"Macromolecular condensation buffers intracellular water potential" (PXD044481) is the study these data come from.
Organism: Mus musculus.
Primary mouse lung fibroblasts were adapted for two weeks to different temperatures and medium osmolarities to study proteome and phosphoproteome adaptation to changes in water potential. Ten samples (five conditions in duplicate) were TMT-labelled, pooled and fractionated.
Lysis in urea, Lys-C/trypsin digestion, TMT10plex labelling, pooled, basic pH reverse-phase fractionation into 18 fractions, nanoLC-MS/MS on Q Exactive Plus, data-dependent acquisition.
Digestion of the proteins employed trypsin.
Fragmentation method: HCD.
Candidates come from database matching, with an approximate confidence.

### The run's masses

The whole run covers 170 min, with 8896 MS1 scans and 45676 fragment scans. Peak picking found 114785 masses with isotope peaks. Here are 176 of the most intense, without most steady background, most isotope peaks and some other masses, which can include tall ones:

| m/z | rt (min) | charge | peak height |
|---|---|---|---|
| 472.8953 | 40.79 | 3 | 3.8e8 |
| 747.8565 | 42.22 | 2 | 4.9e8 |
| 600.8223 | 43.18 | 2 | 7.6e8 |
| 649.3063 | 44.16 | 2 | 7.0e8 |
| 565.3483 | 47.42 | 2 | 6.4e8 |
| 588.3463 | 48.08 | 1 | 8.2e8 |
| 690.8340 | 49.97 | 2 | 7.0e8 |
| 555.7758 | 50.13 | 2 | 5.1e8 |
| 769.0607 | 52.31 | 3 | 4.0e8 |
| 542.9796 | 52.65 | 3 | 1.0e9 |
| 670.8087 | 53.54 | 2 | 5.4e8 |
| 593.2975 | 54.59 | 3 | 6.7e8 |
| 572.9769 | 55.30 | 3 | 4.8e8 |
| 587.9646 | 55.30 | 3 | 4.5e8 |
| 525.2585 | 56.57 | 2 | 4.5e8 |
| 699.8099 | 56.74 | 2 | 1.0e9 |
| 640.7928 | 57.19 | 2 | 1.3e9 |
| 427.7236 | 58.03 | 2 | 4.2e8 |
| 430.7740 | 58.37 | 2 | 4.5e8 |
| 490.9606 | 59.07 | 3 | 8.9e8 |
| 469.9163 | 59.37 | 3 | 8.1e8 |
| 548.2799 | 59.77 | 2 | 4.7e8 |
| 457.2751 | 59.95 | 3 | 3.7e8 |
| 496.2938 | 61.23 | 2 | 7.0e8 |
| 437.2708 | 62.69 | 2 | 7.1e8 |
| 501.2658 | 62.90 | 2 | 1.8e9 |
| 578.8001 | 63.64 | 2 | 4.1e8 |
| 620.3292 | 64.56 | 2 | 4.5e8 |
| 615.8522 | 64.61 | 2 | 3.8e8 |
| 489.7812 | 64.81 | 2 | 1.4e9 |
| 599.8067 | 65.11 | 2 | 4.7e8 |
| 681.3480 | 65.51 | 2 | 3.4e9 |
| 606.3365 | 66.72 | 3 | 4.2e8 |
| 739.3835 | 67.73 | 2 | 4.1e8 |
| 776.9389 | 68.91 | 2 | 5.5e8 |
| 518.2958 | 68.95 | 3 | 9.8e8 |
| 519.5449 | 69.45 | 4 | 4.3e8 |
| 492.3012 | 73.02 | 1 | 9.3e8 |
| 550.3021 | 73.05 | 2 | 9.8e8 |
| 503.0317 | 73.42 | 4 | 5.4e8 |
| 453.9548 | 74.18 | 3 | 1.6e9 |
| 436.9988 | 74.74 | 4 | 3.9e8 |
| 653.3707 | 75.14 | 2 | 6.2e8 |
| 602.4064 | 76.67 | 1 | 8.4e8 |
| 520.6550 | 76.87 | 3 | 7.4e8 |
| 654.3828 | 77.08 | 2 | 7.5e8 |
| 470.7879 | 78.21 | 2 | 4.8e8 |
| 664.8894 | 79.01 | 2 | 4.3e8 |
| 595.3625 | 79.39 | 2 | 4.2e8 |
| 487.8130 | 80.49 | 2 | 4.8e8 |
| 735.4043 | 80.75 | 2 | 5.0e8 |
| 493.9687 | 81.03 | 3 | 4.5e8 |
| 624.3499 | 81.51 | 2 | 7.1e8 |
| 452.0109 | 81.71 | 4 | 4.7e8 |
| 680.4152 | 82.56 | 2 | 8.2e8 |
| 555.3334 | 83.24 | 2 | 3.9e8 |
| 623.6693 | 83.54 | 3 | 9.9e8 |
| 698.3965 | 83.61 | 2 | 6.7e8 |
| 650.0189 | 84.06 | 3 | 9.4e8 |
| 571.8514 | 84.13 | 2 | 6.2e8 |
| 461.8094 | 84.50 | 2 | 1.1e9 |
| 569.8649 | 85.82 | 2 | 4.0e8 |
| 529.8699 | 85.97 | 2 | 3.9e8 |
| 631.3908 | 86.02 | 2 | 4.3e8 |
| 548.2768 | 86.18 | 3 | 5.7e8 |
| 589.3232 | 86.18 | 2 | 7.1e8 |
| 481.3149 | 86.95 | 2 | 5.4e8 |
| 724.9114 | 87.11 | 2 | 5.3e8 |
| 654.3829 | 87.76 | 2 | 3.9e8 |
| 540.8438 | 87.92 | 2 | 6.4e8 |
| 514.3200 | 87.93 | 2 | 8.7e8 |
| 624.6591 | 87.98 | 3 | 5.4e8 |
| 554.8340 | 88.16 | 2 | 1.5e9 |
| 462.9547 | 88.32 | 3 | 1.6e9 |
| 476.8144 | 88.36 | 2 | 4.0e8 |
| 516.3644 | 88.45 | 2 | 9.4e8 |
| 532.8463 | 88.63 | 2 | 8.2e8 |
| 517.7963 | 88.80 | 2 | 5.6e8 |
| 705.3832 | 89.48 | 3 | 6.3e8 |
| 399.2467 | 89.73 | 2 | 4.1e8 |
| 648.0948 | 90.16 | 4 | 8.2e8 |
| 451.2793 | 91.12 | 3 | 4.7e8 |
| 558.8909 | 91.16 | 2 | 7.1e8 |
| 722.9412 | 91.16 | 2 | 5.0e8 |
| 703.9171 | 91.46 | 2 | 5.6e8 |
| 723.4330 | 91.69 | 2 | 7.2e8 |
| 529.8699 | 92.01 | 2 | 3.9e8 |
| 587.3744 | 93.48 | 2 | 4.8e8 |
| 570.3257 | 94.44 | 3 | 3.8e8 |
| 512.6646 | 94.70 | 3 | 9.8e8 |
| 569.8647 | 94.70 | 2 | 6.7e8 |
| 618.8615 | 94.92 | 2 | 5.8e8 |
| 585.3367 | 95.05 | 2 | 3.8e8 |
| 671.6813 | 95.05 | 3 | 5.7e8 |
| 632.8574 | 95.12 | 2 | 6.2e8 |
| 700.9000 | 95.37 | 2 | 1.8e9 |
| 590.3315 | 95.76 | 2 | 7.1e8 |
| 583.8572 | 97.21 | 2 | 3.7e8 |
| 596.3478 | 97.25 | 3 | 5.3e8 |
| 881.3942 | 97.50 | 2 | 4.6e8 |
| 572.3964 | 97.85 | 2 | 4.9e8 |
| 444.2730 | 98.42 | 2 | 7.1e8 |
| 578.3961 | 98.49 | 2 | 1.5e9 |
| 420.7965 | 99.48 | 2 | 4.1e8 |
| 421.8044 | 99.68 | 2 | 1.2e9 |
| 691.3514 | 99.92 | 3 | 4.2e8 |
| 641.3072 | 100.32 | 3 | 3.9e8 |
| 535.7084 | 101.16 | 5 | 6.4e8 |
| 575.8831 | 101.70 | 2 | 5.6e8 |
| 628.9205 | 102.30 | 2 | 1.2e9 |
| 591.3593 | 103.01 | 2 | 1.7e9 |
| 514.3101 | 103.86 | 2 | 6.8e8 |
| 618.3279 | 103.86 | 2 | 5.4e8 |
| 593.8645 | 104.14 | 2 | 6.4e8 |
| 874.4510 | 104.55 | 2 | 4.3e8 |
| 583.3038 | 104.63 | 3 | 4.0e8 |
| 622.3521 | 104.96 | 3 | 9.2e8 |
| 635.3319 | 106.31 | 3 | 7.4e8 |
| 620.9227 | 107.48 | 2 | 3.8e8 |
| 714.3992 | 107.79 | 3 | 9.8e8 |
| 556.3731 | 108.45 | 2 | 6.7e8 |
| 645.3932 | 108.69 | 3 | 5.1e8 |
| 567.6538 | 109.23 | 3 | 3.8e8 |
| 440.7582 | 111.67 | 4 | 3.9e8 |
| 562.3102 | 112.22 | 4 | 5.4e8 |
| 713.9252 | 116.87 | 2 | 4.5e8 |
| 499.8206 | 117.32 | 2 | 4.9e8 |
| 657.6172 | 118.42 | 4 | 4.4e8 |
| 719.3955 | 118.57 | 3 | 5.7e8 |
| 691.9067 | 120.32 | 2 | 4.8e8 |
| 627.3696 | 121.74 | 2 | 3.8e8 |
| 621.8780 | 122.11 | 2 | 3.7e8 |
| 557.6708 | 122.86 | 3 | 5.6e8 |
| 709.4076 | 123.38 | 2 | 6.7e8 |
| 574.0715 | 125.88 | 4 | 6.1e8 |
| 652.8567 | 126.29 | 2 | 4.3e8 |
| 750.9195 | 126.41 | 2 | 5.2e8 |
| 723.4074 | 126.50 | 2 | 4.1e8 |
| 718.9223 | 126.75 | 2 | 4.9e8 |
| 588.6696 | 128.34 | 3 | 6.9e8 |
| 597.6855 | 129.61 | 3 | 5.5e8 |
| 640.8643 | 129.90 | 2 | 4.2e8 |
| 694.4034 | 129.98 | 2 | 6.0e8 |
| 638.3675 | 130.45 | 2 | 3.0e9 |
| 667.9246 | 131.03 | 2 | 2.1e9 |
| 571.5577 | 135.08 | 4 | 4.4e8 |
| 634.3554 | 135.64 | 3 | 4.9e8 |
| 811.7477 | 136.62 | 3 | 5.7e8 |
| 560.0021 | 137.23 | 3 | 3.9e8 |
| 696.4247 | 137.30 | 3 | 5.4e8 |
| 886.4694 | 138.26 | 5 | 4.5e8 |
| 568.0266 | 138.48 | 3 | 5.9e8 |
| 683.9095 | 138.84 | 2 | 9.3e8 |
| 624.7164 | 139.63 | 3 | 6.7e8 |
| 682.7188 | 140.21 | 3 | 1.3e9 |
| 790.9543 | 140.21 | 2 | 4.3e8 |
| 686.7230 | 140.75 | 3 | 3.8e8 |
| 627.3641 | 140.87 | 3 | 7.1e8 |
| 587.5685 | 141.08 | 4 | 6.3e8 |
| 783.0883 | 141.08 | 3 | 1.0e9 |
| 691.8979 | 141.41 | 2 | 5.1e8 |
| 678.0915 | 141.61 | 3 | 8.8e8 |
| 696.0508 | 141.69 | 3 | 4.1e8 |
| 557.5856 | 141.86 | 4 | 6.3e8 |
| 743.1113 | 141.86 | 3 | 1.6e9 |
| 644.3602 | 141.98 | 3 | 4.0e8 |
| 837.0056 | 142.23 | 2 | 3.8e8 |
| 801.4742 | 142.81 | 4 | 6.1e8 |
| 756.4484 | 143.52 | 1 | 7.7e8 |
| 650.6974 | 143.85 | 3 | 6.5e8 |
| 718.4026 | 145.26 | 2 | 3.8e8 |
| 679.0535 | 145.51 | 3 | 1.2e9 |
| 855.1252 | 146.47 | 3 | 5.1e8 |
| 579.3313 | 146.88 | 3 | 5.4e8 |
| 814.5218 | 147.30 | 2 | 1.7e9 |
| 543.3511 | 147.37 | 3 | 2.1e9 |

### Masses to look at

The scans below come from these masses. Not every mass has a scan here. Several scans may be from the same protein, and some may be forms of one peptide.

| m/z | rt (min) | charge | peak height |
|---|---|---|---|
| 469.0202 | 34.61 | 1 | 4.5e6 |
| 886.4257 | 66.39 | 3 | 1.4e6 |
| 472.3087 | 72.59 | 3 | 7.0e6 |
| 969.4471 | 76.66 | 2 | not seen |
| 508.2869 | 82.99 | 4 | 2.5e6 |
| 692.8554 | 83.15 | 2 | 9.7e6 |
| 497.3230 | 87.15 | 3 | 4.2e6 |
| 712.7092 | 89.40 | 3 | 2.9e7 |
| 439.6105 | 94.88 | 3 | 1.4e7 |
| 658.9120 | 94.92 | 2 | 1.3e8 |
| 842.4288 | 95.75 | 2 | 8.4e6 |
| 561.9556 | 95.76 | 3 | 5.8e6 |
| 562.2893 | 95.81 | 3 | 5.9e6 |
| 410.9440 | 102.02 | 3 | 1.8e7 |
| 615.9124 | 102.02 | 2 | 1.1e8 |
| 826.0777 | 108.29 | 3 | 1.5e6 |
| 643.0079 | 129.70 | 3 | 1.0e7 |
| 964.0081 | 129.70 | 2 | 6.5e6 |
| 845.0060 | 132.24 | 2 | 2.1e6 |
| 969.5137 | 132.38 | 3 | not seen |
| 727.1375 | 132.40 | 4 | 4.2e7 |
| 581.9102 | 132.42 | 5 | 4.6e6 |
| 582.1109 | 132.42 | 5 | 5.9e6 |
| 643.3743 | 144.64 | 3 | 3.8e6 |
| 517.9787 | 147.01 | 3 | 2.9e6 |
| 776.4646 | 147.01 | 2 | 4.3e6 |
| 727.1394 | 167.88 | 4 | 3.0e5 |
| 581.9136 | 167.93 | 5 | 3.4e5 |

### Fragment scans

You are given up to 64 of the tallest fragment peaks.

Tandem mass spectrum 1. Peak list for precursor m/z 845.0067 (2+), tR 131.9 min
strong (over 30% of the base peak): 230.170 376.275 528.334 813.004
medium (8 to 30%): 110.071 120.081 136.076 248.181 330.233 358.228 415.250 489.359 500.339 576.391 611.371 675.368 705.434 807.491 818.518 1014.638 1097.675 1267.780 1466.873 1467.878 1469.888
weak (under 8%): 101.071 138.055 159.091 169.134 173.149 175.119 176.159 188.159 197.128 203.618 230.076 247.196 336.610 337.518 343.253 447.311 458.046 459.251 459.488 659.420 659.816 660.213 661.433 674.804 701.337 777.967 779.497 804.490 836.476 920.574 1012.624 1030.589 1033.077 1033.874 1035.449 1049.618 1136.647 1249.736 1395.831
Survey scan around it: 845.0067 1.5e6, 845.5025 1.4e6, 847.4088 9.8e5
Best hit: no peptide assigned

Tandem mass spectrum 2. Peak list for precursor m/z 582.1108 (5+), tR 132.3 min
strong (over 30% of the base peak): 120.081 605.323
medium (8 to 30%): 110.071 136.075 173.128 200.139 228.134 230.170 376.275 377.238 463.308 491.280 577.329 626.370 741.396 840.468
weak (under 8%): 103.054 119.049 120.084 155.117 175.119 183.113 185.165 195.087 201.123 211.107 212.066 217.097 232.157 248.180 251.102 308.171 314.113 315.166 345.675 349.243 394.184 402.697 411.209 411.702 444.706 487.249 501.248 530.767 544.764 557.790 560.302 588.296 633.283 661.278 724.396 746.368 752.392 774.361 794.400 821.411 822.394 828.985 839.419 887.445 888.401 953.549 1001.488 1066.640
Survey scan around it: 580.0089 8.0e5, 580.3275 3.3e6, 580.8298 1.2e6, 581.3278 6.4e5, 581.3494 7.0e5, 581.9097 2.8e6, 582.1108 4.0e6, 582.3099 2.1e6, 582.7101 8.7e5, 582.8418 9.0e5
Best hit: [+229.1629]-FNNFSLNLNTNHGHILVDYSK[+229.1629] at M+1
Est. probability: 0.30
Not ruled out: [+229.1629]-FNNFSLNLN[+0.9840]TNHGHILVDYSK[+229.1629], 0.25; [+229.1629]-FNNFSLNLNTN[+0.9840]HGHILVDYSK[+229.1629], 0.25; [+229.1629]-FNNFSLN[+0.9840]LNTNHGHILVDYSK[+229.1629], 0.20
A deamidated peptide is hard to tell from a heavier isotope of the unmodified one.
Protein: Glucose-6-phosphate isomerase (Gpi, P06745)
Fragment ions for the leading candidate: 120.081 -> imm(F); 605.323 -> b3; 463.308 -> y2; 136.075 -> imm(Y); 376.275 -> y1; 491.280 -> b2; 173.128 -> internal-SL-CO; 230.170 -> cleaved tag; 626.370 -> y3; 741.396 -> y4; 110.071 -> imm(H); 377.238 -> b1; 577.329 -> a3; 840.468 -> y5; 228.134 -> internal-LN; 200.139 -> internal-LN-CO; 953.549 -> y6; 201.123 -> internal-SL; 315.166 -> internal-SLN; 752.392 -> b4; 251.102 -> internal-YS; 349.243 -> a1; 183.113 -> internal-SL-H2O; 195.087 -> internal-HG; 724.396 -> a4; 822.394 -> b5-NH3; 821.411 -> b5-H2O; 588.296 -> b3-NH3; 839.419 -> b5; 232.157 -> y2(2+); 308.171 -> internal-GHI; 1066.640 -> y7

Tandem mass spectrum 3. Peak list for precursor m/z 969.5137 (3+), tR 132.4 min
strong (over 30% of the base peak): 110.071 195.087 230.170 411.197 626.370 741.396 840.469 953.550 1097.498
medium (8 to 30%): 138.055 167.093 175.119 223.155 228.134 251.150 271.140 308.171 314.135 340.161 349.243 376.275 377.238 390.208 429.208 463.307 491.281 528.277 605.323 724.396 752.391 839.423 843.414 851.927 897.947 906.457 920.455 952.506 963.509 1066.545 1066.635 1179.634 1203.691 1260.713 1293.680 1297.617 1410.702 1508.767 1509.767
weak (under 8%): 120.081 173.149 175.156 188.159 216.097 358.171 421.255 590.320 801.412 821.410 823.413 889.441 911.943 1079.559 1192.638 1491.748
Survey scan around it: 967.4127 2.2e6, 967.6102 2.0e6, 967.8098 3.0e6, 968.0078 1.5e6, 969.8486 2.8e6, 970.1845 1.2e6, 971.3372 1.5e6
Best hit: [+229.1629]-FNNFSLNLNTNHGHILVDYSK[+229.1629] at M+1
Est. probability: 0.99
Protein: Glucose-6-phosphate isomerase (Gpi, P06745)
Fragment ions: 110.071 -> imm(H); 230.170 -> cleaved tag; 626.370 -> y3; 953.550 -> y6; 741.396 -> y4; 840.469 -> y5; 195.087 -> internal-HG; 1066.545 -> b7; 839.423 -> b5; 463.307 -> y2; 376.275 -> y1; 752.391 -> b4; 605.323 -> b3; 952.506 -> b6; 1066.635 -> y7; 308.171 -> internal-GHI; 851.927 -> b13(2+); 377.238 -> b1; 920.455 -> b14(2+); 1260.713 -> y9; 1179.634 -> b8; 1509.767 -> b11 M+1; 223.155 -> y2-H2O(2+); 1508.767 -> b11; 491.281 -> b2; 1293.680 -> b9; 724.396 -> a4; 1203.691 -> y8; 349.243 -> a1; 228.134 -> internal-LN; 167.093 -> internal-HG-CO; 251.150 -> internal-HI; 963.509 -> precursor-NH3(3+); 843.414 -> b13-NH3(2+); 216.097 -> internal-NT; 120.081 -> imm(F); 821.410 -> b5-H2O; 823.413 -> b12(2+); 1491.748 -> b11-NH3; 911.943 -> b14-NH3(2+); 421.255 -> internal-GHIL

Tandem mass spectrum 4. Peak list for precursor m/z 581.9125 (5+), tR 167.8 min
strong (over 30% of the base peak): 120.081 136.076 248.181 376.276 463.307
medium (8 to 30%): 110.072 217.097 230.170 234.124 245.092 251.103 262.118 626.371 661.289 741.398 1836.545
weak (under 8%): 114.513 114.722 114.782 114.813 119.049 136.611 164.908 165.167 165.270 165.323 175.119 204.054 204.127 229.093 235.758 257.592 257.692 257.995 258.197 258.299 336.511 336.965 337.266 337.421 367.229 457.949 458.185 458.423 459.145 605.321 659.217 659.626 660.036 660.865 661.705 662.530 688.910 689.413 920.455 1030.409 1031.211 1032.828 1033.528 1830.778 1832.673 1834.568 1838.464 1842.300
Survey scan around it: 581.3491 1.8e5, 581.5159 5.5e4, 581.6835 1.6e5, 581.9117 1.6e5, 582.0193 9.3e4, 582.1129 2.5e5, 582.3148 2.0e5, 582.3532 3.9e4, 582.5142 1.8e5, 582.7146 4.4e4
Best hit: [+229.1629]-FNNFSLNLNTNHGHILVDYSK[+229.1629]
Est. probability: 0.90
Protein: Glucose-6-phosphate isomerase (Gpi, P06745)
Fragment ions: 120.081 -> imm(F); 136.076 -> imm(Y); 463.307 -> y2; 376.276 -> y1; 110.072 -> imm(H); 230.170 -> cleaved tag; 262.118 -> internal-NF; 626.371 -> y3; 741.398 -> y4; 234.124 -> internal-NF-CO; 251.103 -> internal-YS; 605.321 -> b3; 920.455 -> b14(2+); 229.093 -> internal-NN

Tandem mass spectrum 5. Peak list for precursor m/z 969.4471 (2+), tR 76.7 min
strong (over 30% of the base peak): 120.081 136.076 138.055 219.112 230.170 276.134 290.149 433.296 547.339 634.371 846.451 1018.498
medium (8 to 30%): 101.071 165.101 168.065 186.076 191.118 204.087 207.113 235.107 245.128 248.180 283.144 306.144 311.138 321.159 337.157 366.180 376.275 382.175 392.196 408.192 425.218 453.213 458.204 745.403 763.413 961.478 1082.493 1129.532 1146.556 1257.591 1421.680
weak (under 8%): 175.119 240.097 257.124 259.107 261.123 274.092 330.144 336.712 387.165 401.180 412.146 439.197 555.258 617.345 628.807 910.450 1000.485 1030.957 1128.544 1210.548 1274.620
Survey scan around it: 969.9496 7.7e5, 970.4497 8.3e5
Best hit: FAAYFQQGDM[+15.9949]ESNGK[+229.1629]
Est. probability: 0.99
Protein: Glucose-6-phosphate isomerase (Gpi, P06745)
Fragment ions: 219.112 -> b2; 290.149 -> b3; 120.081 -> imm(F); 1018.498 -> y8-CH4SO; 136.076 -> imm(Y); 634.371 -> y4; 230.170 -> cleaved tag; 433.296 -> y2; 547.339 -> y3; 846.451 -> y6-CH4SO; 276.134 -> internal-FQ; 763.413 -> y5; 1146.556 -> y9-CH4SO; 376.275 -> y1; 191.118 -> a2; 283.144 -> internal-YF-CO; 425.218 -> a4; 207.113 -> internal-AY-CO; 235.107 -> internal-AY; 311.138 -> internal-YF; 961.478 -> y7-CH4SO; 1082.493 -> y8; 306.144 -> internal-AAY; 101.071 -> imm(Q); 382.175 -> internal-AYF; 1421.680 -> y11-CH4SO; 453.213 -> b4; 745.403 -> y5-H2O; 910.450 -> y6; 257.124 -> internal-QQ; 1274.620 -> y10-CH4SO; 439.197 -> internal-YFQ; 1210.548 -> y9; 617.345 -> y4-NH3

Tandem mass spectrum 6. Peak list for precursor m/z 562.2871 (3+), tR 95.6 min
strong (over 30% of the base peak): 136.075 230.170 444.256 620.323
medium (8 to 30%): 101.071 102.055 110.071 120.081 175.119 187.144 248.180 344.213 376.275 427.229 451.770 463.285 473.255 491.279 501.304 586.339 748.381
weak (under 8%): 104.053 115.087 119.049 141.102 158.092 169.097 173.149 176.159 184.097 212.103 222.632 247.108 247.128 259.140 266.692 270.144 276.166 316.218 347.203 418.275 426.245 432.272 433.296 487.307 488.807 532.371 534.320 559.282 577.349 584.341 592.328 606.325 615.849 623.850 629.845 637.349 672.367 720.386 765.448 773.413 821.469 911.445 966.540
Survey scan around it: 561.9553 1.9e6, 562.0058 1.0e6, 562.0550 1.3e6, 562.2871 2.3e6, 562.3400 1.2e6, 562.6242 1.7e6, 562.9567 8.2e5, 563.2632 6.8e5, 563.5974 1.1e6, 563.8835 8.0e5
Best hit: [+229.1629]-NFEQYTLDPATR at M+1
Est. probability: 0.99
Protein: [F-actin]-monooxygenase MICAL2 (Mical2, Q8BML1)
Fragment ions: 444.256 -> y4; 136.075 -> imm(Y); 230.170 -> cleaved tag; 620.323 -> b3; 748.381 -> b4; 491.279 -> b2; 120.081 -> imm(F); 344.213 -> b1; 175.119 -> y1; 102.055 -> imm(E); 101.071 -> imm(Q); 463.285 -> a2; 427.229 -> y4-NH3; 720.386 -> a4; 222.632 -> y4(2+); 592.328 -> a3; 559.282 -> y5; 259.140 -> y2-NH3; 169.097 -> internal-PA; 773.413 -> y7; 158.092 -> y1-NH3; 672.367 -> y6; 347.203 -> y3; 911.445 -> b5; 141.102 -> internal-PA-CO; 276.166 -> y2; 270.144 -> internal-PAT; 316.218 -> a1; 426.245 -> y4-H2O

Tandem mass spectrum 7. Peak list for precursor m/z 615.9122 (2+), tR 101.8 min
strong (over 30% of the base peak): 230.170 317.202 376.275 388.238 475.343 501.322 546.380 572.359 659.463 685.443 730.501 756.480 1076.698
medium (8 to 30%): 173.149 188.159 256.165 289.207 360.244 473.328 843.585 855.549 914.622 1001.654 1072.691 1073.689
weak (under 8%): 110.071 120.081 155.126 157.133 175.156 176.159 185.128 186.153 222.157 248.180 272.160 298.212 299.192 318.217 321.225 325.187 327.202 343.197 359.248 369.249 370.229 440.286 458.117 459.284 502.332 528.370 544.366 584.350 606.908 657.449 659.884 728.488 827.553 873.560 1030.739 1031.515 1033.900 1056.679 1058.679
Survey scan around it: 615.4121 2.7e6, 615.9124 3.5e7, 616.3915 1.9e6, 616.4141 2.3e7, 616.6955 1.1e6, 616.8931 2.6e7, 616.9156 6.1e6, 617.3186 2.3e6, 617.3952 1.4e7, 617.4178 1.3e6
Best hit: [+229.1629]-SALALAVK[+229.1629]
Est. probability: 0.99
Protein: Proteasome subunit alpha type-4 (Psma4, Q9R1P0)
Fragment ions: 230.170 -> cleaved tag; 572.359 -> b4; 376.275 -> y1; 388.238 -> b2; 501.322 -> b3; 756.480 -> b6; 685.443 -> b5; 546.380 -> y3; 475.343 -> y2; 317.202 -> b1; 730.501 -> y5; 659.463 -> y4; 360.244 -> a2; 855.549 -> b7; 843.585 -> y6; 473.328 -> a3; 289.207 -> a1; 914.622 -> y7; 256.165 -> internal-ALA; 657.449 -> a5; 544.366 -> a4; 606.908 -> precursor-H2O(2+); 185.128 -> internal-AL; 369.249 -> internal-ALAL; 370.229 -> b2-H2O; 728.488 -> a6; 157.133 -> internal-AL-CO; 827.553 -> a7; 298.212 -> internal-LAL; 528.370 -> y3-H2O; 359.248 -> y1-NH3

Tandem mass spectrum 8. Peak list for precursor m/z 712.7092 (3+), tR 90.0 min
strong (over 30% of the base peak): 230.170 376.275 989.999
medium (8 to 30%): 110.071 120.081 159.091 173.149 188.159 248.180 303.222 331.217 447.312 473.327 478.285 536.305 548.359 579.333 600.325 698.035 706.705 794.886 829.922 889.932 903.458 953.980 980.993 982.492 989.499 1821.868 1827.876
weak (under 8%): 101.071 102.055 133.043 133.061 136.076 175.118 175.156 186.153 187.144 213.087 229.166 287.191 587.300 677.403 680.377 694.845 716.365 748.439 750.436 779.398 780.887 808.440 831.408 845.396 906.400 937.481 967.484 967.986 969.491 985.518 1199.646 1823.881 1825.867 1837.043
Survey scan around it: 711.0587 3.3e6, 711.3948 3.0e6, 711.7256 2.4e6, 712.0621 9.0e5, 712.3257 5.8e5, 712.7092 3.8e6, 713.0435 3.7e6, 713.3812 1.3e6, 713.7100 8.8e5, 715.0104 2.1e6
Best hit: none found

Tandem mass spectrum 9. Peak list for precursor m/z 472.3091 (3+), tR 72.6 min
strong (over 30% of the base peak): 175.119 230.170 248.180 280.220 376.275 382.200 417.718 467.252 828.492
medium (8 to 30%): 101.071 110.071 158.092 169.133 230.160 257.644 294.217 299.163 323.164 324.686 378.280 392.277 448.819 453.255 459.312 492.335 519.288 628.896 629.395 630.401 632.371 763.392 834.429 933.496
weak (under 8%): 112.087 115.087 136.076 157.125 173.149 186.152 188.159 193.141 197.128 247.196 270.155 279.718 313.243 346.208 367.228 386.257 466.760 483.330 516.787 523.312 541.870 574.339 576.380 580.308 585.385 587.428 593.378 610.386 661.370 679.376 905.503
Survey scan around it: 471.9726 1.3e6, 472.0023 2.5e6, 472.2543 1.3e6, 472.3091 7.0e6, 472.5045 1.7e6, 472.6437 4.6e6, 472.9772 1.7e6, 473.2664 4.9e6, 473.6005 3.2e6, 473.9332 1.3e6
Best hit: [+229.1629]-K[+229.1629]PVLSVSAR
Est. probability: 0.99
Protein: Cyclin-dependent kinase 2-interacting protein (Cinp, Q9D0V8)
Fragment ions: 230.170 -> cleaved tag; 828.492 -> y8; 175.119 -> y1; 492.335 -> b5(2+); 294.217 -> b1(2+); 158.092 -> y1-NH3; 632.371 -> y6; 448.819 -> b4(2+); 392.277 -> b3(2+); 519.288 -> y5; 585.385 -> b7(2+); 112.087 -> imm(R-NH3); 541.870 -> b6(2+); 483.330 -> b5-H2O(2+); 587.428 -> b1; 576.380 -> b7-H2O(2+)

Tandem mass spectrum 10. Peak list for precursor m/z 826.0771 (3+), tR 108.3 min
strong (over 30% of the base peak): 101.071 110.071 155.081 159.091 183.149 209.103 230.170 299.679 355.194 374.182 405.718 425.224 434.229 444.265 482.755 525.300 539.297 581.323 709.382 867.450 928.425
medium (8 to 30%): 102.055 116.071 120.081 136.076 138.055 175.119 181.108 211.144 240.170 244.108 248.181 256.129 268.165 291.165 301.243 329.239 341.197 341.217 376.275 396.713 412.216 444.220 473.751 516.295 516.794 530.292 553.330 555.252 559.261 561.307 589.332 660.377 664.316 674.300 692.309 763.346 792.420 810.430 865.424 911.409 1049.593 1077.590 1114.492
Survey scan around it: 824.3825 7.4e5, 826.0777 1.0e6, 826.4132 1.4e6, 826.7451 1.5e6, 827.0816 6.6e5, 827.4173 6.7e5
Best hit: [+229.1629]-VDHQTGPIVWGEPGTNGQHAF
Est. probability: 0.99
Protein: Glucose-6-phosphate isomerase (Gpi, P06745)
Fragment ions: 183.149 -> internal-PI-CO; 482.755 -> b7(2+); 110.071 -> imm(H); 434.229 -> b6(2+); 444.265 -> b2; 230.170 -> cleaved tag; 581.323 -> b3; 425.224 -> b6-H2O(2+); 928.425 -> y9; 159.091 -> imm(W); 539.297 -> b8(2+); 355.194 -> b4(2+); 709.382 -> b4; 867.450 -> b6; 374.182 -> y3; 209.103 -> internal-HA; 155.081 -> internal-GP; 101.071 -> imm(Q); 405.718 -> b5(2+); 211.144 -> internal-PI; 555.252 -> internal-PGTNGQ; 810.430 -> b5; 396.713 -> b5-H2O(2+); 256.129 -> internal-TGP; 473.751 -> b7-H2O(2+); 553.330 -> a3; 102.055 -> imm(E); 268.165 -> internal-GPI; 1077.590 -> b8; 1114.492 -> y11; 792.420 -> b5-H2O; 1049.593 -> a8; 530.292 -> b8-H2O(2+); 329.239 -> b1; 559.261 -> y5; 244.108 -> internal-WG; 181.108 -> internal-HA-CO; 291.165 -> b3(2+); 120.081 -> imm(F); 301.243 -> a1

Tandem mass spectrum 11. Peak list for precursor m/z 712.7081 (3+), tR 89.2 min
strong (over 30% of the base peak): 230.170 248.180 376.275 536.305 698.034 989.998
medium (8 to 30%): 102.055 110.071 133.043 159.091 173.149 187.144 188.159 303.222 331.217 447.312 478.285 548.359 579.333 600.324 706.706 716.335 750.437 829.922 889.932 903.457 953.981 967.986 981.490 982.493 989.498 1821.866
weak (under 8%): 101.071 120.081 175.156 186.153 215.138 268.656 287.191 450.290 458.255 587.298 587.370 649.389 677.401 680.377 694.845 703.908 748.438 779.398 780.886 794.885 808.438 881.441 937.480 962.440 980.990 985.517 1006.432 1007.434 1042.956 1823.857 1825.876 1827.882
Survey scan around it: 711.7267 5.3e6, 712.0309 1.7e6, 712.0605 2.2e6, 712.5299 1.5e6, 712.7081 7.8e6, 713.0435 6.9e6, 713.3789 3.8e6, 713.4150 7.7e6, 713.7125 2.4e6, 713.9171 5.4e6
Best hit: no confident match

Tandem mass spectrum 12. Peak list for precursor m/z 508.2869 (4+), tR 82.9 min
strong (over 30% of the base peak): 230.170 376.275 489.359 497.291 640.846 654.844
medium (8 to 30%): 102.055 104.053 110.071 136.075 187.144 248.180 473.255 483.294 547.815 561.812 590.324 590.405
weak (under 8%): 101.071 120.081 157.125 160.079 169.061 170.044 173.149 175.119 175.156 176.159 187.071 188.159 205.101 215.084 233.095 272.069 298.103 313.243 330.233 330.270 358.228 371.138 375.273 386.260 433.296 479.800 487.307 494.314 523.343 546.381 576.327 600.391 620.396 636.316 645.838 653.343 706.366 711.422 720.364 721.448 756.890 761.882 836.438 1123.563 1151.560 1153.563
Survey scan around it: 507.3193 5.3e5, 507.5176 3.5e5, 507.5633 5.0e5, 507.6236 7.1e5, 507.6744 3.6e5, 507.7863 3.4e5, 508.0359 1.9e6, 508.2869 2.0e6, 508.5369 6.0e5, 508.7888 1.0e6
Best hit: [+229.1629]-QDYK[+229.1629]EGEMTLK[+229.1629] at M+1
Est. probability: 0.99
Protein: Proteasome subunit alpha type-4 (Psma4, Q9R1P0)
Fragment ions: 376.275 -> y1; 654.844 -> b7(2+); 230.170 -> cleaved tag; 489.359 -> y2; 497.291 -> b4(2+); 473.255 -> b2; 104.053 -> imm(M); 136.075 -> imm(Y); 590.324 -> b6(2+); 590.405 -> y3; 561.812 -> b5(2+); 102.055 -> imm(E); 187.071 -> internal-EG; 358.228 -> b1; 720.364 -> b8(2+); 761.882 -> b9-H2O(2+); 233.095 -> internal-MT; 487.307 -> internal-K[+229.1629]E; 721.448 -> y4; 101.071 -> imm(Q); 215.084 -> internal-MT-H2O; 169.061 -> internal-EG-H2O; 636.316 -> b3; 645.838 -> b7-H2O(2+); 205.101 -> internal-MT-CO; 330.233 -> a1

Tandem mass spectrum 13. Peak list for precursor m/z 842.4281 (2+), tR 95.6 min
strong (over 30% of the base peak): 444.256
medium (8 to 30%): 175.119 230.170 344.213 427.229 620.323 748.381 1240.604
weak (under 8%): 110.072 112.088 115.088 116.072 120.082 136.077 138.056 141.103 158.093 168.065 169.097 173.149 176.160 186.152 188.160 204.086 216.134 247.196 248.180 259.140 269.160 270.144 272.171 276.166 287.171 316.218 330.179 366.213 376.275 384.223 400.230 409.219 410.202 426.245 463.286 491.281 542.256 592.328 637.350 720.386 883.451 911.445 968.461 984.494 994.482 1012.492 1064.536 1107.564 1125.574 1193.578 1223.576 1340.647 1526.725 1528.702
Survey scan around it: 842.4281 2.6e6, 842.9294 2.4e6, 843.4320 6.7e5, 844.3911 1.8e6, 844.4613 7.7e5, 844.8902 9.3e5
Best hit: [+229.1629]-NFEQYTLDPATR
Est. probability: 0.99
Protein: [F-actin]-monooxygenase MICAL2 (Mical2, Q8BML1)
Fragment ions: 444.256 -> y4; 1240.604 -> b8; 175.119 -> y1; 230.170 -> cleaved tag; 620.323 -> b3; 748.381 -> b4; 344.213 -> b1; 427.229 -> y4-NH3; 911.445 -> b5; 491.281 -> b2; 463.286 -> a2; 259.140 -> y2-NH3; 1012.492 -> b6; 169.097 -> internal-PA; 720.386 -> a4; 592.328 -> a3; 316.218 -> a1; 426.245 -> y4-H2O; 270.144 -> internal-PAT; 158.093 -> y1-NH3; 1223.576 -> b8-NH3; 883.451 -> a5; 136.077 -> imm(Y); 1125.574 -> b7; 1064.536 -> y9; 994.482 -> b6-H2O; 141.103 -> internal-PA-CO; 276.166 -> y2; 330.179 -> y3-NH3; 112.088 -> imm(R-NH3); 120.082 -> imm(F); 1107.564 -> b7-H2O; 1193.578 -> y10; 984.494 -> a6; 1340.647 -> y11; 542.256 -> y5-NH3

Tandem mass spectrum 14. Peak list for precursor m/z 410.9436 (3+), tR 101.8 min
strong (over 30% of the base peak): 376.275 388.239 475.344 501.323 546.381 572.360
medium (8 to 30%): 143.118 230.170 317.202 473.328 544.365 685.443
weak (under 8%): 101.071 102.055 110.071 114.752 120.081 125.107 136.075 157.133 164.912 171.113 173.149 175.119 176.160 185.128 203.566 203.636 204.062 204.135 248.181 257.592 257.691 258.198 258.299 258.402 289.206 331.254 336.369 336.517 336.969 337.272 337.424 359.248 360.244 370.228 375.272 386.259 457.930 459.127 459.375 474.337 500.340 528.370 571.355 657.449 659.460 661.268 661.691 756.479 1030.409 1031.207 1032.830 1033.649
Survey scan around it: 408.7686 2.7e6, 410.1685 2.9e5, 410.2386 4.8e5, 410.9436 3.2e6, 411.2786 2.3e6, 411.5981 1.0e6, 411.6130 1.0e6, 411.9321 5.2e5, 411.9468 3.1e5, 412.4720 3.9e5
The same neutral mass as scan 7, in a different charge state and at about the same time. Shared peaks include that scan's b3, b4, b5, b6, y1, y2, y3 and y4.
Best hit: [+229.1629]-SALALAVK[+229.1629]
Est. probability: 0.99
Protein: Proteasome subunit alpha type-4 (Psma4, Q9R1P0)
Fragment ions: 572.360 -> b4; 376.275 -> y1; 501.323 -> b3; 475.344 -> y2; 388.239 -> b2; 546.381 -> y3; 685.443 -> b5; 230.170 -> cleaved tag; 473.328 -> a3; 143.118 -> internal-AV-CO; 317.202 -> b1; 544.365 -> a4; 360.244 -> a2; 157.133 -> internal-AL-CO; 185.128 -> internal-AL; 756.479 -> b6; 657.449 -> a5; 659.460 -> y4; 370.228 -> b2-H2O; 359.248 -> y1-NH3; 171.113 -> internal-AV; 528.370 -> y3-H2O; 289.206 -> a1

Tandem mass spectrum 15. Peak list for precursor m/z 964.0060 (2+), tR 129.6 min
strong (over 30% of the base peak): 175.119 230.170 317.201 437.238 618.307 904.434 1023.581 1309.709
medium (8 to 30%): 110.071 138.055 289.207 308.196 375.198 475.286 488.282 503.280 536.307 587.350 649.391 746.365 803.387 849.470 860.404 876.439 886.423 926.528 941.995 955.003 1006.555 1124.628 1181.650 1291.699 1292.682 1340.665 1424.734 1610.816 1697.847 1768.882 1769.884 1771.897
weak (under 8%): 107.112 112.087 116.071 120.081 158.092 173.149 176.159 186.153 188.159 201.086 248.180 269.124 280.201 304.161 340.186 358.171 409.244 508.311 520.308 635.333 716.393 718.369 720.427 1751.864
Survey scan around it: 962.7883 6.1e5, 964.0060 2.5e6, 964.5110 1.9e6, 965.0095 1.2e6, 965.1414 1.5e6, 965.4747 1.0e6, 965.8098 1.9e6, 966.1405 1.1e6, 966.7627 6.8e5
Best hit: [+229.1629]-SWDQGTPPLEVLAER
Est. probability: 0.99
Protein: [F-actin]-monooxygenase MICAL2 (Mical2, Q8BML1)
Fragment ions: 618.307 -> b3; 230.170 -> cleaved tag; 1023.581 -> y9; 904.434 -> b6; 175.119 -> y1; 317.201 -> b1; 437.238 -> internal-PPLE; 1309.709 -> y12; 587.350 -> y5; 876.439 -> a6; 803.387 -> b5; 1292.682 -> y12-NH3; 1181.650 -> y11; 746.365 -> b4; 886.423 -> b6-H2O; 536.307 -> internal-PPLEV; 289.207 -> a1; 1424.734 -> y13; 503.280 -> b2; 475.286 -> a2; 308.196 -> internal-PPL; 1006.555 -> y9-NH3; 955.003 -> precursor-H2O(2+); 926.528 -> y8; 1610.816 -> y14; 1340.665 -> b10; 649.391 -> internal-PPLEVL; 488.282 -> y4; 1291.699 -> y12-H2O; 375.198 -> y3; 1124.628 -> y10; 158.092 -> y1-NH3; 718.369 -> a4; 358.171 -> y3-NH3; 340.186 -> internal-PLE; 409.244 -> internal-TPPL; 304.161 -> y2; 716.393 -> y6; 112.087 -> imm(R-NH3); 201.086 -> internal-AE

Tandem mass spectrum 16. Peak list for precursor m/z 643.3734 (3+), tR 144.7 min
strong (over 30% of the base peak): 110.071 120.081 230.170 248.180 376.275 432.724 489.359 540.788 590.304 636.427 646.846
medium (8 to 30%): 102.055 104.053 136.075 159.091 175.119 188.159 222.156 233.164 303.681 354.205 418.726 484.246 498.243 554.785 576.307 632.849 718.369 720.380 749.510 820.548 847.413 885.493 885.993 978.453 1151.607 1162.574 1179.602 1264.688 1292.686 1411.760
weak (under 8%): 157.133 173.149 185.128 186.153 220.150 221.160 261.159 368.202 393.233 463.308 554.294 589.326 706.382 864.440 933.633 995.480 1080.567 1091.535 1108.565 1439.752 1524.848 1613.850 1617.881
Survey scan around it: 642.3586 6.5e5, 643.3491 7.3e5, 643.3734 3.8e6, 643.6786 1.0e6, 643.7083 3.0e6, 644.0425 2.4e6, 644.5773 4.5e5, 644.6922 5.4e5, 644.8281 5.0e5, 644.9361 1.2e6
Best hit: [+229.1629]-YGREEMLALFLK[+229.1629]
Est. probability: 0.99
Protein: GRB10-interacting GYF protein 2 (Gigyf2, Q6Y7W8)
Fragment ions: 230.170 -> cleaved tag; 376.275 -> y1; 120.081 -> imm(F); 489.359 -> y2; 590.304 -> b8(2+); 636.427 -> y3; 646.846 -> b9(2+); 432.724 -> b5(2+); 554.785 -> b7(2+); 847.413 -> b5-NH3; 978.453 -> b6-NH3; 104.053 -> imm(M); 136.075 -> imm(Y); 498.243 -> b6(2+); 749.510 -> y4; 820.548 -> y5; 1179.602 -> b8; 720.380 -> b10(2+); 102.055 -> imm(E); 1264.688 -> a9; 233.164 -> internal-LF-CO; 1162.574 -> b8-NH3; 1151.607 -> a8; 718.369 -> b4-NH3; 1292.686 -> b9; 303.681 -> b3(2+); 1411.760 -> a10; 995.480 -> b6; 1108.565 -> b7; 1091.535 -> b7-NH3; 1080.567 -> a7; 1439.752 -> b10; 157.133 -> internal-LA-CO; 261.159 -> internal-LF; 368.202 -> b4(2+); 185.128 -> internal-LA; 864.440 -> b5; 933.633 -> y6; 393.233 -> b1; 589.326 -> b3-NH3

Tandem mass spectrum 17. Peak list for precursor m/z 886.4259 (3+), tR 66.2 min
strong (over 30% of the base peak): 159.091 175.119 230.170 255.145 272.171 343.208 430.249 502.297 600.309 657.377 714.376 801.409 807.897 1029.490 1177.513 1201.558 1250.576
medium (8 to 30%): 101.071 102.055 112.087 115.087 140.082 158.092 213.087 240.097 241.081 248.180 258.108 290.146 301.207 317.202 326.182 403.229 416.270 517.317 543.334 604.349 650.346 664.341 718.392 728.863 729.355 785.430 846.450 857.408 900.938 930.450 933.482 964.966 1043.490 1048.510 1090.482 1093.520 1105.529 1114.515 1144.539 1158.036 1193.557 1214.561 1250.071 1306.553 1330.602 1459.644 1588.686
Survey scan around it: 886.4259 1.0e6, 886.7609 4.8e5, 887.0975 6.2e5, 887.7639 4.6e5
Best hit: [+229.1629]-AELNQQREEEGTWQEQEAPR
Est. probability: 0.99
Protein: [F-actin]-monooxygenase MICAL2 (Mical2, Q8BML1)
Fragment ions: 175.119 -> y1; 255.145 -> y2-NH3; 230.170 -> cleaved tag; 343.208 -> y3; 1201.558 -> y10; 159.091 -> imm(W); 430.249 -> b2; 600.309 -> y5; 272.171 -> y2; 807.897 -> b12(2+); 657.377 -> b4; 1029.490 -> b15(2+); 101.071 -> imm(Q); 258.108 -> internal-QE; 1158.036 -> b17(2+); 664.341 -> b9(2+); 301.207 -> b1; 729.355 -> y6; 1330.602 -> y11; 543.334 -> b3; 112.087 -> imm(R-NH3); 857.408 -> y7; 1114.515 -> y18(2+); 964.966 -> b14(2+); 240.097 -> internal-QE-H2O; 1093.520 -> b16(2+); 102.055 -> imm(E); 728.863 -> b10(2+); 1144.539 -> y9; 1043.490 -> y8; 326.182 -> y3-NH3; 900.938 -> b13(2+); 158.092 -> y1-NH3; 1588.686 -> y13; 1459.644 -> y12; 785.430 -> b5; 1193.557 -> b18(2+)

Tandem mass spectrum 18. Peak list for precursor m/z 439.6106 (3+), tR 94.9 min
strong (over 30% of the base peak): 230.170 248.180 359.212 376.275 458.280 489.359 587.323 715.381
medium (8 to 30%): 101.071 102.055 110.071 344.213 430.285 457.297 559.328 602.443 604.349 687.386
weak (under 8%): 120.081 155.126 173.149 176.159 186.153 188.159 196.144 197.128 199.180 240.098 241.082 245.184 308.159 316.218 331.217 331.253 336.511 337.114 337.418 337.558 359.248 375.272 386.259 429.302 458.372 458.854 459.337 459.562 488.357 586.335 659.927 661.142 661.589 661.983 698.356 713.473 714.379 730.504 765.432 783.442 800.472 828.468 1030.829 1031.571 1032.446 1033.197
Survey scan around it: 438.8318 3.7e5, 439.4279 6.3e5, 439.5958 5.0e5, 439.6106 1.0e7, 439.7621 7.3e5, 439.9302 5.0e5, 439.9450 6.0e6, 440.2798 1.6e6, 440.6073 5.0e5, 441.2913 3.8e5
Best hit: [+229.1629]-EVEQLIK[+229.1629]
Est. probability: 0.98
Protein: Proteasome subunit alpha type-4 (Psma4, Q9R1P0)
Fragment ions: 376.275 -> y1; 489.359 -> y2; 587.323 -> b3; 458.280 -> b2; 715.381 -> b4; 359.212 -> b1; 230.170 -> cleaved tag; 101.071 -> imm(Q); 102.055 -> imm(E); 687.386 -> a4; 430.285 -> a2; 559.328 -> a3; 602.443 -> y3; 331.217 -> a1; 828.468 -> b5; 359.248 -> y1-NH3; 800.472 -> a5; 245.184 -> y2(2+); 698.356 -> b4-NH3; 730.504 -> y4; 713.473 -> y4-NH3

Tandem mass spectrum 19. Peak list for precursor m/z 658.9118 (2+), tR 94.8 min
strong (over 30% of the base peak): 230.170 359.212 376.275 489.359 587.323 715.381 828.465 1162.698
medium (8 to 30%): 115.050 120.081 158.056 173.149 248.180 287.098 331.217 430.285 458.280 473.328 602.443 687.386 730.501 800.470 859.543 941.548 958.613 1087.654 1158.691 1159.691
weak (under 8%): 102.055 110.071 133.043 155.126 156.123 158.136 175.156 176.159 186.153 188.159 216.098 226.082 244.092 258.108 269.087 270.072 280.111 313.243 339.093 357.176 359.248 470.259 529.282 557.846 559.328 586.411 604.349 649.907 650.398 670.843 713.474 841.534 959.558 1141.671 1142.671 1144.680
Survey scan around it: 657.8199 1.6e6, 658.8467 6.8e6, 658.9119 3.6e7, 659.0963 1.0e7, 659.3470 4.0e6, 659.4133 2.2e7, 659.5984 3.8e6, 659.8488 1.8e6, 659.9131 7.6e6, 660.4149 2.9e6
The same neutral mass as scan 18, in a different charge state and at about the same time. Shared peaks include that scan's b2, b3, b4, b5, y1, y2, y3 and y4.
Best hit: [+229.1629]-EVEQLIK[+229.1629]
Est. probability: 0.99
Protein: Proteasome subunit alpha type-4 (Psma4, Q9R1P0)
Fragment ions: 230.170 -> cleaved tag; 376.275 -> y1; 359.212 -> b1; 715.381 -> b4; 828.465 -> b5; 587.323 -> b3; 489.359 -> y2; 458.280 -> b2; 331.217 -> a1; 602.443 -> y3; 941.548 -> b6; 859.543 -> y5; 958.613 -> y6; 730.501 -> y4; 430.285 -> a2; 687.386 -> a4; 800.470 -> a5; 559.328 -> a3; 649.907 -> precursor-H2O(2+); 357.176 -> internal-VEQ; 713.474 -> y4-NH3; 650.398 -> precursor-NH3(2+); 102.055 -> imm(E); 841.534 -> y5-H2O; 258.108 -> internal-EQ; 470.259 -> internal-VEQL; 359.248 -> y1-NH3

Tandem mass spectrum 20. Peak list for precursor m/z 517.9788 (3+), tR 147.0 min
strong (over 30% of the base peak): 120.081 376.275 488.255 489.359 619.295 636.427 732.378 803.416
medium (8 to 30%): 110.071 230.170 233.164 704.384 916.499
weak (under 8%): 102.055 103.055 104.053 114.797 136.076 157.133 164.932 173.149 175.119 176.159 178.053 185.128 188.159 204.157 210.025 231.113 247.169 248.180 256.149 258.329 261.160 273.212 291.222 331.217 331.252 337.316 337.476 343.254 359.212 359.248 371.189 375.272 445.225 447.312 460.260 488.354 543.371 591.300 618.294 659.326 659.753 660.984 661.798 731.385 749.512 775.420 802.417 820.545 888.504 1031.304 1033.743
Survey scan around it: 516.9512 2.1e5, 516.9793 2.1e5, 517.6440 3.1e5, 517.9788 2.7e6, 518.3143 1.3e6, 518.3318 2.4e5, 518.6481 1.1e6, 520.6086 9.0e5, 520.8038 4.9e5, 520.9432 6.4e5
Relative to scan 16, this peptide measures about 376.18 Da lighter. Shared peaks include scan 16's y1, y2, y3, y4 and y5. Moved by the same mass: that scan's b5 to 488.255 (b2 here), b6 to 619.295 (b3 here), b7 to 732.378 (b4 here), b8 to 803.416 (b5 here), b9 to 916.499 (b6 here).
Best hit: [+229.1629]-EEMLALFLK[+229.1629]
Est. probability: 0.99
Protein: GRB10-interacting GYF protein 2 (Gigyf2, Q6Y7W8)
Fragment ions: 120.081 -> imm(F); 376.275 -> y1; 489.359 -> y2; 803.416 -> b5; 732.378 -> b4; 619.295 -> b3; 636.427 -> y3; 488.255 -> b2; 230.170 -> cleaved tag; 233.164 -> internal-LF-CO; 916.499 -> b6; 704.384 -> a4; 591.300 -> a3; 359.212 -> b1; 749.512 -> y4; 775.420 -> a5; 104.053 -> imm(M); 460.260 -> a2; 157.133 -> internal-LA-CO; 261.160 -> internal-LF; 102.055 -> imm(E); 331.217 -> a1; 888.504 -> a6; 185.128 -> internal-LA; 359.248 -> y1-NH3; 820.545 -> y5

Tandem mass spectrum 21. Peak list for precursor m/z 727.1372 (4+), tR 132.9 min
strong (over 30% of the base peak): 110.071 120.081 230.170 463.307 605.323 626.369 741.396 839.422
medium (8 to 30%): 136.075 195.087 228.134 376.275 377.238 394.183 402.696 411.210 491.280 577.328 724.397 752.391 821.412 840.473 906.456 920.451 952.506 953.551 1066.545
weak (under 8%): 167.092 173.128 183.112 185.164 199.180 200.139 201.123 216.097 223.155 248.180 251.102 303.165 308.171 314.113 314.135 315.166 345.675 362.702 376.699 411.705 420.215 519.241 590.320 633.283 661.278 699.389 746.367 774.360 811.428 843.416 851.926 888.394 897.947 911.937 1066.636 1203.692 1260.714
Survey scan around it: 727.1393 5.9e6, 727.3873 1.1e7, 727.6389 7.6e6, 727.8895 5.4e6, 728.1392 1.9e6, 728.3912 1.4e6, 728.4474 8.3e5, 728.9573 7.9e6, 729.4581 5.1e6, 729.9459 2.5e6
Same neutral mass as scan 4, in a different charge state, but 35 min earlier. Shared peaks include scan 4's b3, b14(2+), y1, y2, y3 and y4.
Best hit: [+229.1629]-FNNFSLNLNTNHGHILVDYSK[+229.1629]
Est. probability: 0.99
Protein: Glucose-6-phosphate isomerase (Gpi, P06745)
Fragment ions: 120.081 -> imm(F); 605.323 -> b3; 463.307 -> y2; 626.369 -> y3; 741.396 -> y4; 230.170 -> cleaved tag; 839.422 -> b5; 110.071 -> imm(H); 376.275 -> y1; 752.391 -> b4; 821.412 -> b5-H2O; 491.280 -> b2; 953.551 -> y6; 136.075 -> imm(Y); 1066.545 -> b7; 952.506 -> b6; 377.238 -> b1; 195.087 -> internal-HG; 228.134 -> internal-LN; 724.397 -> a4; 920.451 -> b14(2+); 577.328 -> a3; 851.926 -> b13(2+); 200.139 -> internal-LN-CO; 251.102 -> internal-YS; 173.128 -> internal-SL-CO; 843.416 -> b13-NH3(2+); 308.171 -> internal-GHI; 1260.714 -> y9; 811.428 -> a5; 911.937 -> b14-NH3(2+); 1066.636 -> y7; 167.092 -> internal-HG-CO; 201.123 -> internal-SL; 183.112 -> internal-SL-H2O; 223.155 -> y2-H2O(2+); 216.097 -> internal-NT; 1203.692 -> y8; 699.389 -> y10(2+); 315.166 -> internal-SLN

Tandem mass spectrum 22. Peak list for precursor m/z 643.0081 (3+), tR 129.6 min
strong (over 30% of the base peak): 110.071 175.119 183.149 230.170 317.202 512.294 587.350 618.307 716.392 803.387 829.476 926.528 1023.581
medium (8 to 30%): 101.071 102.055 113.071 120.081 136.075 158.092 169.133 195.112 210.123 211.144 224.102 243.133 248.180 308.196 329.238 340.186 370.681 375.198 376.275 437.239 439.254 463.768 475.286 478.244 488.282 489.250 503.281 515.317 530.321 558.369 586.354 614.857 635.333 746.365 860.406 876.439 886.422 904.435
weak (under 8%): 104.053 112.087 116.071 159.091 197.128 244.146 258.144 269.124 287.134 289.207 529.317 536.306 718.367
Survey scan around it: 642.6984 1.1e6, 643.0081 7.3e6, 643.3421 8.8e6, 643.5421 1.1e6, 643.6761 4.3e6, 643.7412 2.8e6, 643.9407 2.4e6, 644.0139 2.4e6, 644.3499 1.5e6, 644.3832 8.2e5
Same neutral mass as scan 15, in a different charge state and at about the same time. Shared peaks include that scan's b6, y1, y3, y4, y5, y6, y8 and y9.
Best hit: [+229.1629]-SWDQGTPPLEVLAER
Est. probability: 0.99
Protein: [F-actin]-monooxygenase MICAL2 (Mical2, Q8BML1)
Fragment ions: 618.307 -> b3; 926.528 -> y8; 175.119 -> y1; 230.170 -> cleaved tag; 183.149 -> internal-PL-CO; 803.387 -> b5; 1023.581 -> y9; 716.392 -> y6; 512.294 -> y9(2+); 587.350 -> y5; 317.202 -> b1; 829.476 -> y7; 746.365 -> b4; 340.186 -> internal-PLE; 211.144 -> internal-PL; 876.439 -> a6; 437.239 -> y12(3+); 463.768 -> y8(2+); 488.282 -> y4; 503.281 -> b2; 375.198 -> y3; 439.254 -> internal-PLEV; 101.071 -> imm(Q); 904.435 -> b6; 886.422 -> b6-H2O; 195.112 -> internal-PP; 475.286 -> a2; 308.196 -> internal-PPL; 158.092 -> y1-NH3; 243.133 -> internal-LE; 102.055 -> imm(E); 289.207 -> a1; 536.306 -> internal-PPLEV; 718.367 -> a4; 159.091 -> imm(W); 287.134 -> y2-NH3; 112.087 -> imm(R-NH3)

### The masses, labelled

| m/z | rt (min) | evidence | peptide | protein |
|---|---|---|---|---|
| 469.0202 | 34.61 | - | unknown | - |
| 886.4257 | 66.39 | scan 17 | [+229.1629]-AELNQQREEEGTWQEQEAPR | Mical2 |
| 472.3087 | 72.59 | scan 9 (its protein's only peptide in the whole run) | [+229.1629]-K[+229.1629]PVLSVSAR | Cinp (rests on one peptide) |
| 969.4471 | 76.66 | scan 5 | FAAYFQQGDM[+15.9949]ESNGK[+229.1629] | Gpi |
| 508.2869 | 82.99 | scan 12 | [+229.1629]-QDYK[+229.1629]EGEMTLK[+229.1629] at M+1 | Psma4 |
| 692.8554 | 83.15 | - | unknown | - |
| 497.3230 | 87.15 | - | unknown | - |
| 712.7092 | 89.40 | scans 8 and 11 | unknown | - |
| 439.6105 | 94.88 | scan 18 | [+229.1629]-EVEQLIK[+229.1629] | Psma4 |
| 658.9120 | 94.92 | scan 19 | [+229.1629]-EVEQLIK[+229.1629] | Psma4 |
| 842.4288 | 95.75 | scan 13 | [+229.1629]-NFEQYTLDPATR | Mical2 |
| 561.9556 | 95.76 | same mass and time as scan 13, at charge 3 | [+229.1629]-NFEQYTLDPATR | Mical2 |
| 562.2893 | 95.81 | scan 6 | [+229.1629]-NFEQYTLDPATR at M+1 | Mical2 |
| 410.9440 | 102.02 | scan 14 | [+229.1629]-SALALAVK[+229.1629] | Psma4 |
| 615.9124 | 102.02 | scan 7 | [+229.1629]-SALALAVK[+229.1629] | Psma4 |
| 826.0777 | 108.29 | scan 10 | [+229.1629]-VDHQTGPIVWGEPGTNGQHAF | Gpi |
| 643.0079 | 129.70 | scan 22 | [+229.1629]-SWDQGTPPLEVLAER | Mical2 |
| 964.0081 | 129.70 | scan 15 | [+229.1629]-SWDQGTPPLEVLAER | Mical2 |
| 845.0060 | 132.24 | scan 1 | unknown | - |
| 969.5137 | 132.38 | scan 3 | [+229.1629]-FNNFSLNLNTNHGHILVDYSK[+229.1629] at M+1 | Gpi |
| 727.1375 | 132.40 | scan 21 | [+229.1629]-FNNFSLNLNTNHGHILVDYSK[+229.1629] | Gpi |
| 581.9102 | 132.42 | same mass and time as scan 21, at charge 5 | [+229.1629]-FNNFSLNLNTNHGHILVDYSK[+229.1629] | Gpi |
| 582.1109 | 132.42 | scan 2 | [+229.1629]-FNNFSLNLNTNHGHILVDYSK[+229.1629] at M+1 (uncertain) | Gpi |
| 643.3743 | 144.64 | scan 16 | [+229.1629]-YGREEMLALFLK[+229.1629] | Gigyf2 |
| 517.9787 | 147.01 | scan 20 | [+229.1629]-EEMLALFLK[+229.1629] | Gigyf2 |
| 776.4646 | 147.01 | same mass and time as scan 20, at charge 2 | [+229.1629]-EEMLALFLK[+229.1629] | Gigyf2 |
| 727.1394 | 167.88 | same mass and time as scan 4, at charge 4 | [+229.1629]-FNNFSLNLNTNHGHILVDYSK[+229.1629] | Gpi |
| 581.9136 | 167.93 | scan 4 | [+229.1629]-FNNFSLNLNTNHGHILVDYSK[+229.1629] | Gpi |

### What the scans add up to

- Scans 2, 3, 4, 5, 10 and 21: 3 peptides of Glucose-6-phosphate isomerase (Gpi, P06745). These scans cover residues 37-57, 348-362 and 371-391 of its 558 residues.
- Scans 6, 13, 15, 17 and 22: 3 peptides of [F-actin]-monooxygenase MICAL2 (Mical2, Q8BML1). These scans cover residues 427-441, 459-470 and 1061-1080 of its 1951 residues.
- Scans 7, 12, 14, 18 and 19: 3 peptides of Proteasome subunit alpha type-4 (Psma4, Q9R1P0). These scans cover residues 177-195 and 232-238 of its 261 residues.
- Scans 16 and 20: 2 peptides of GRB10-interacting GYF protein 2 (Gigyf2, Q6Y7W8). These scans cover residues 43-54 of its 1291 residues.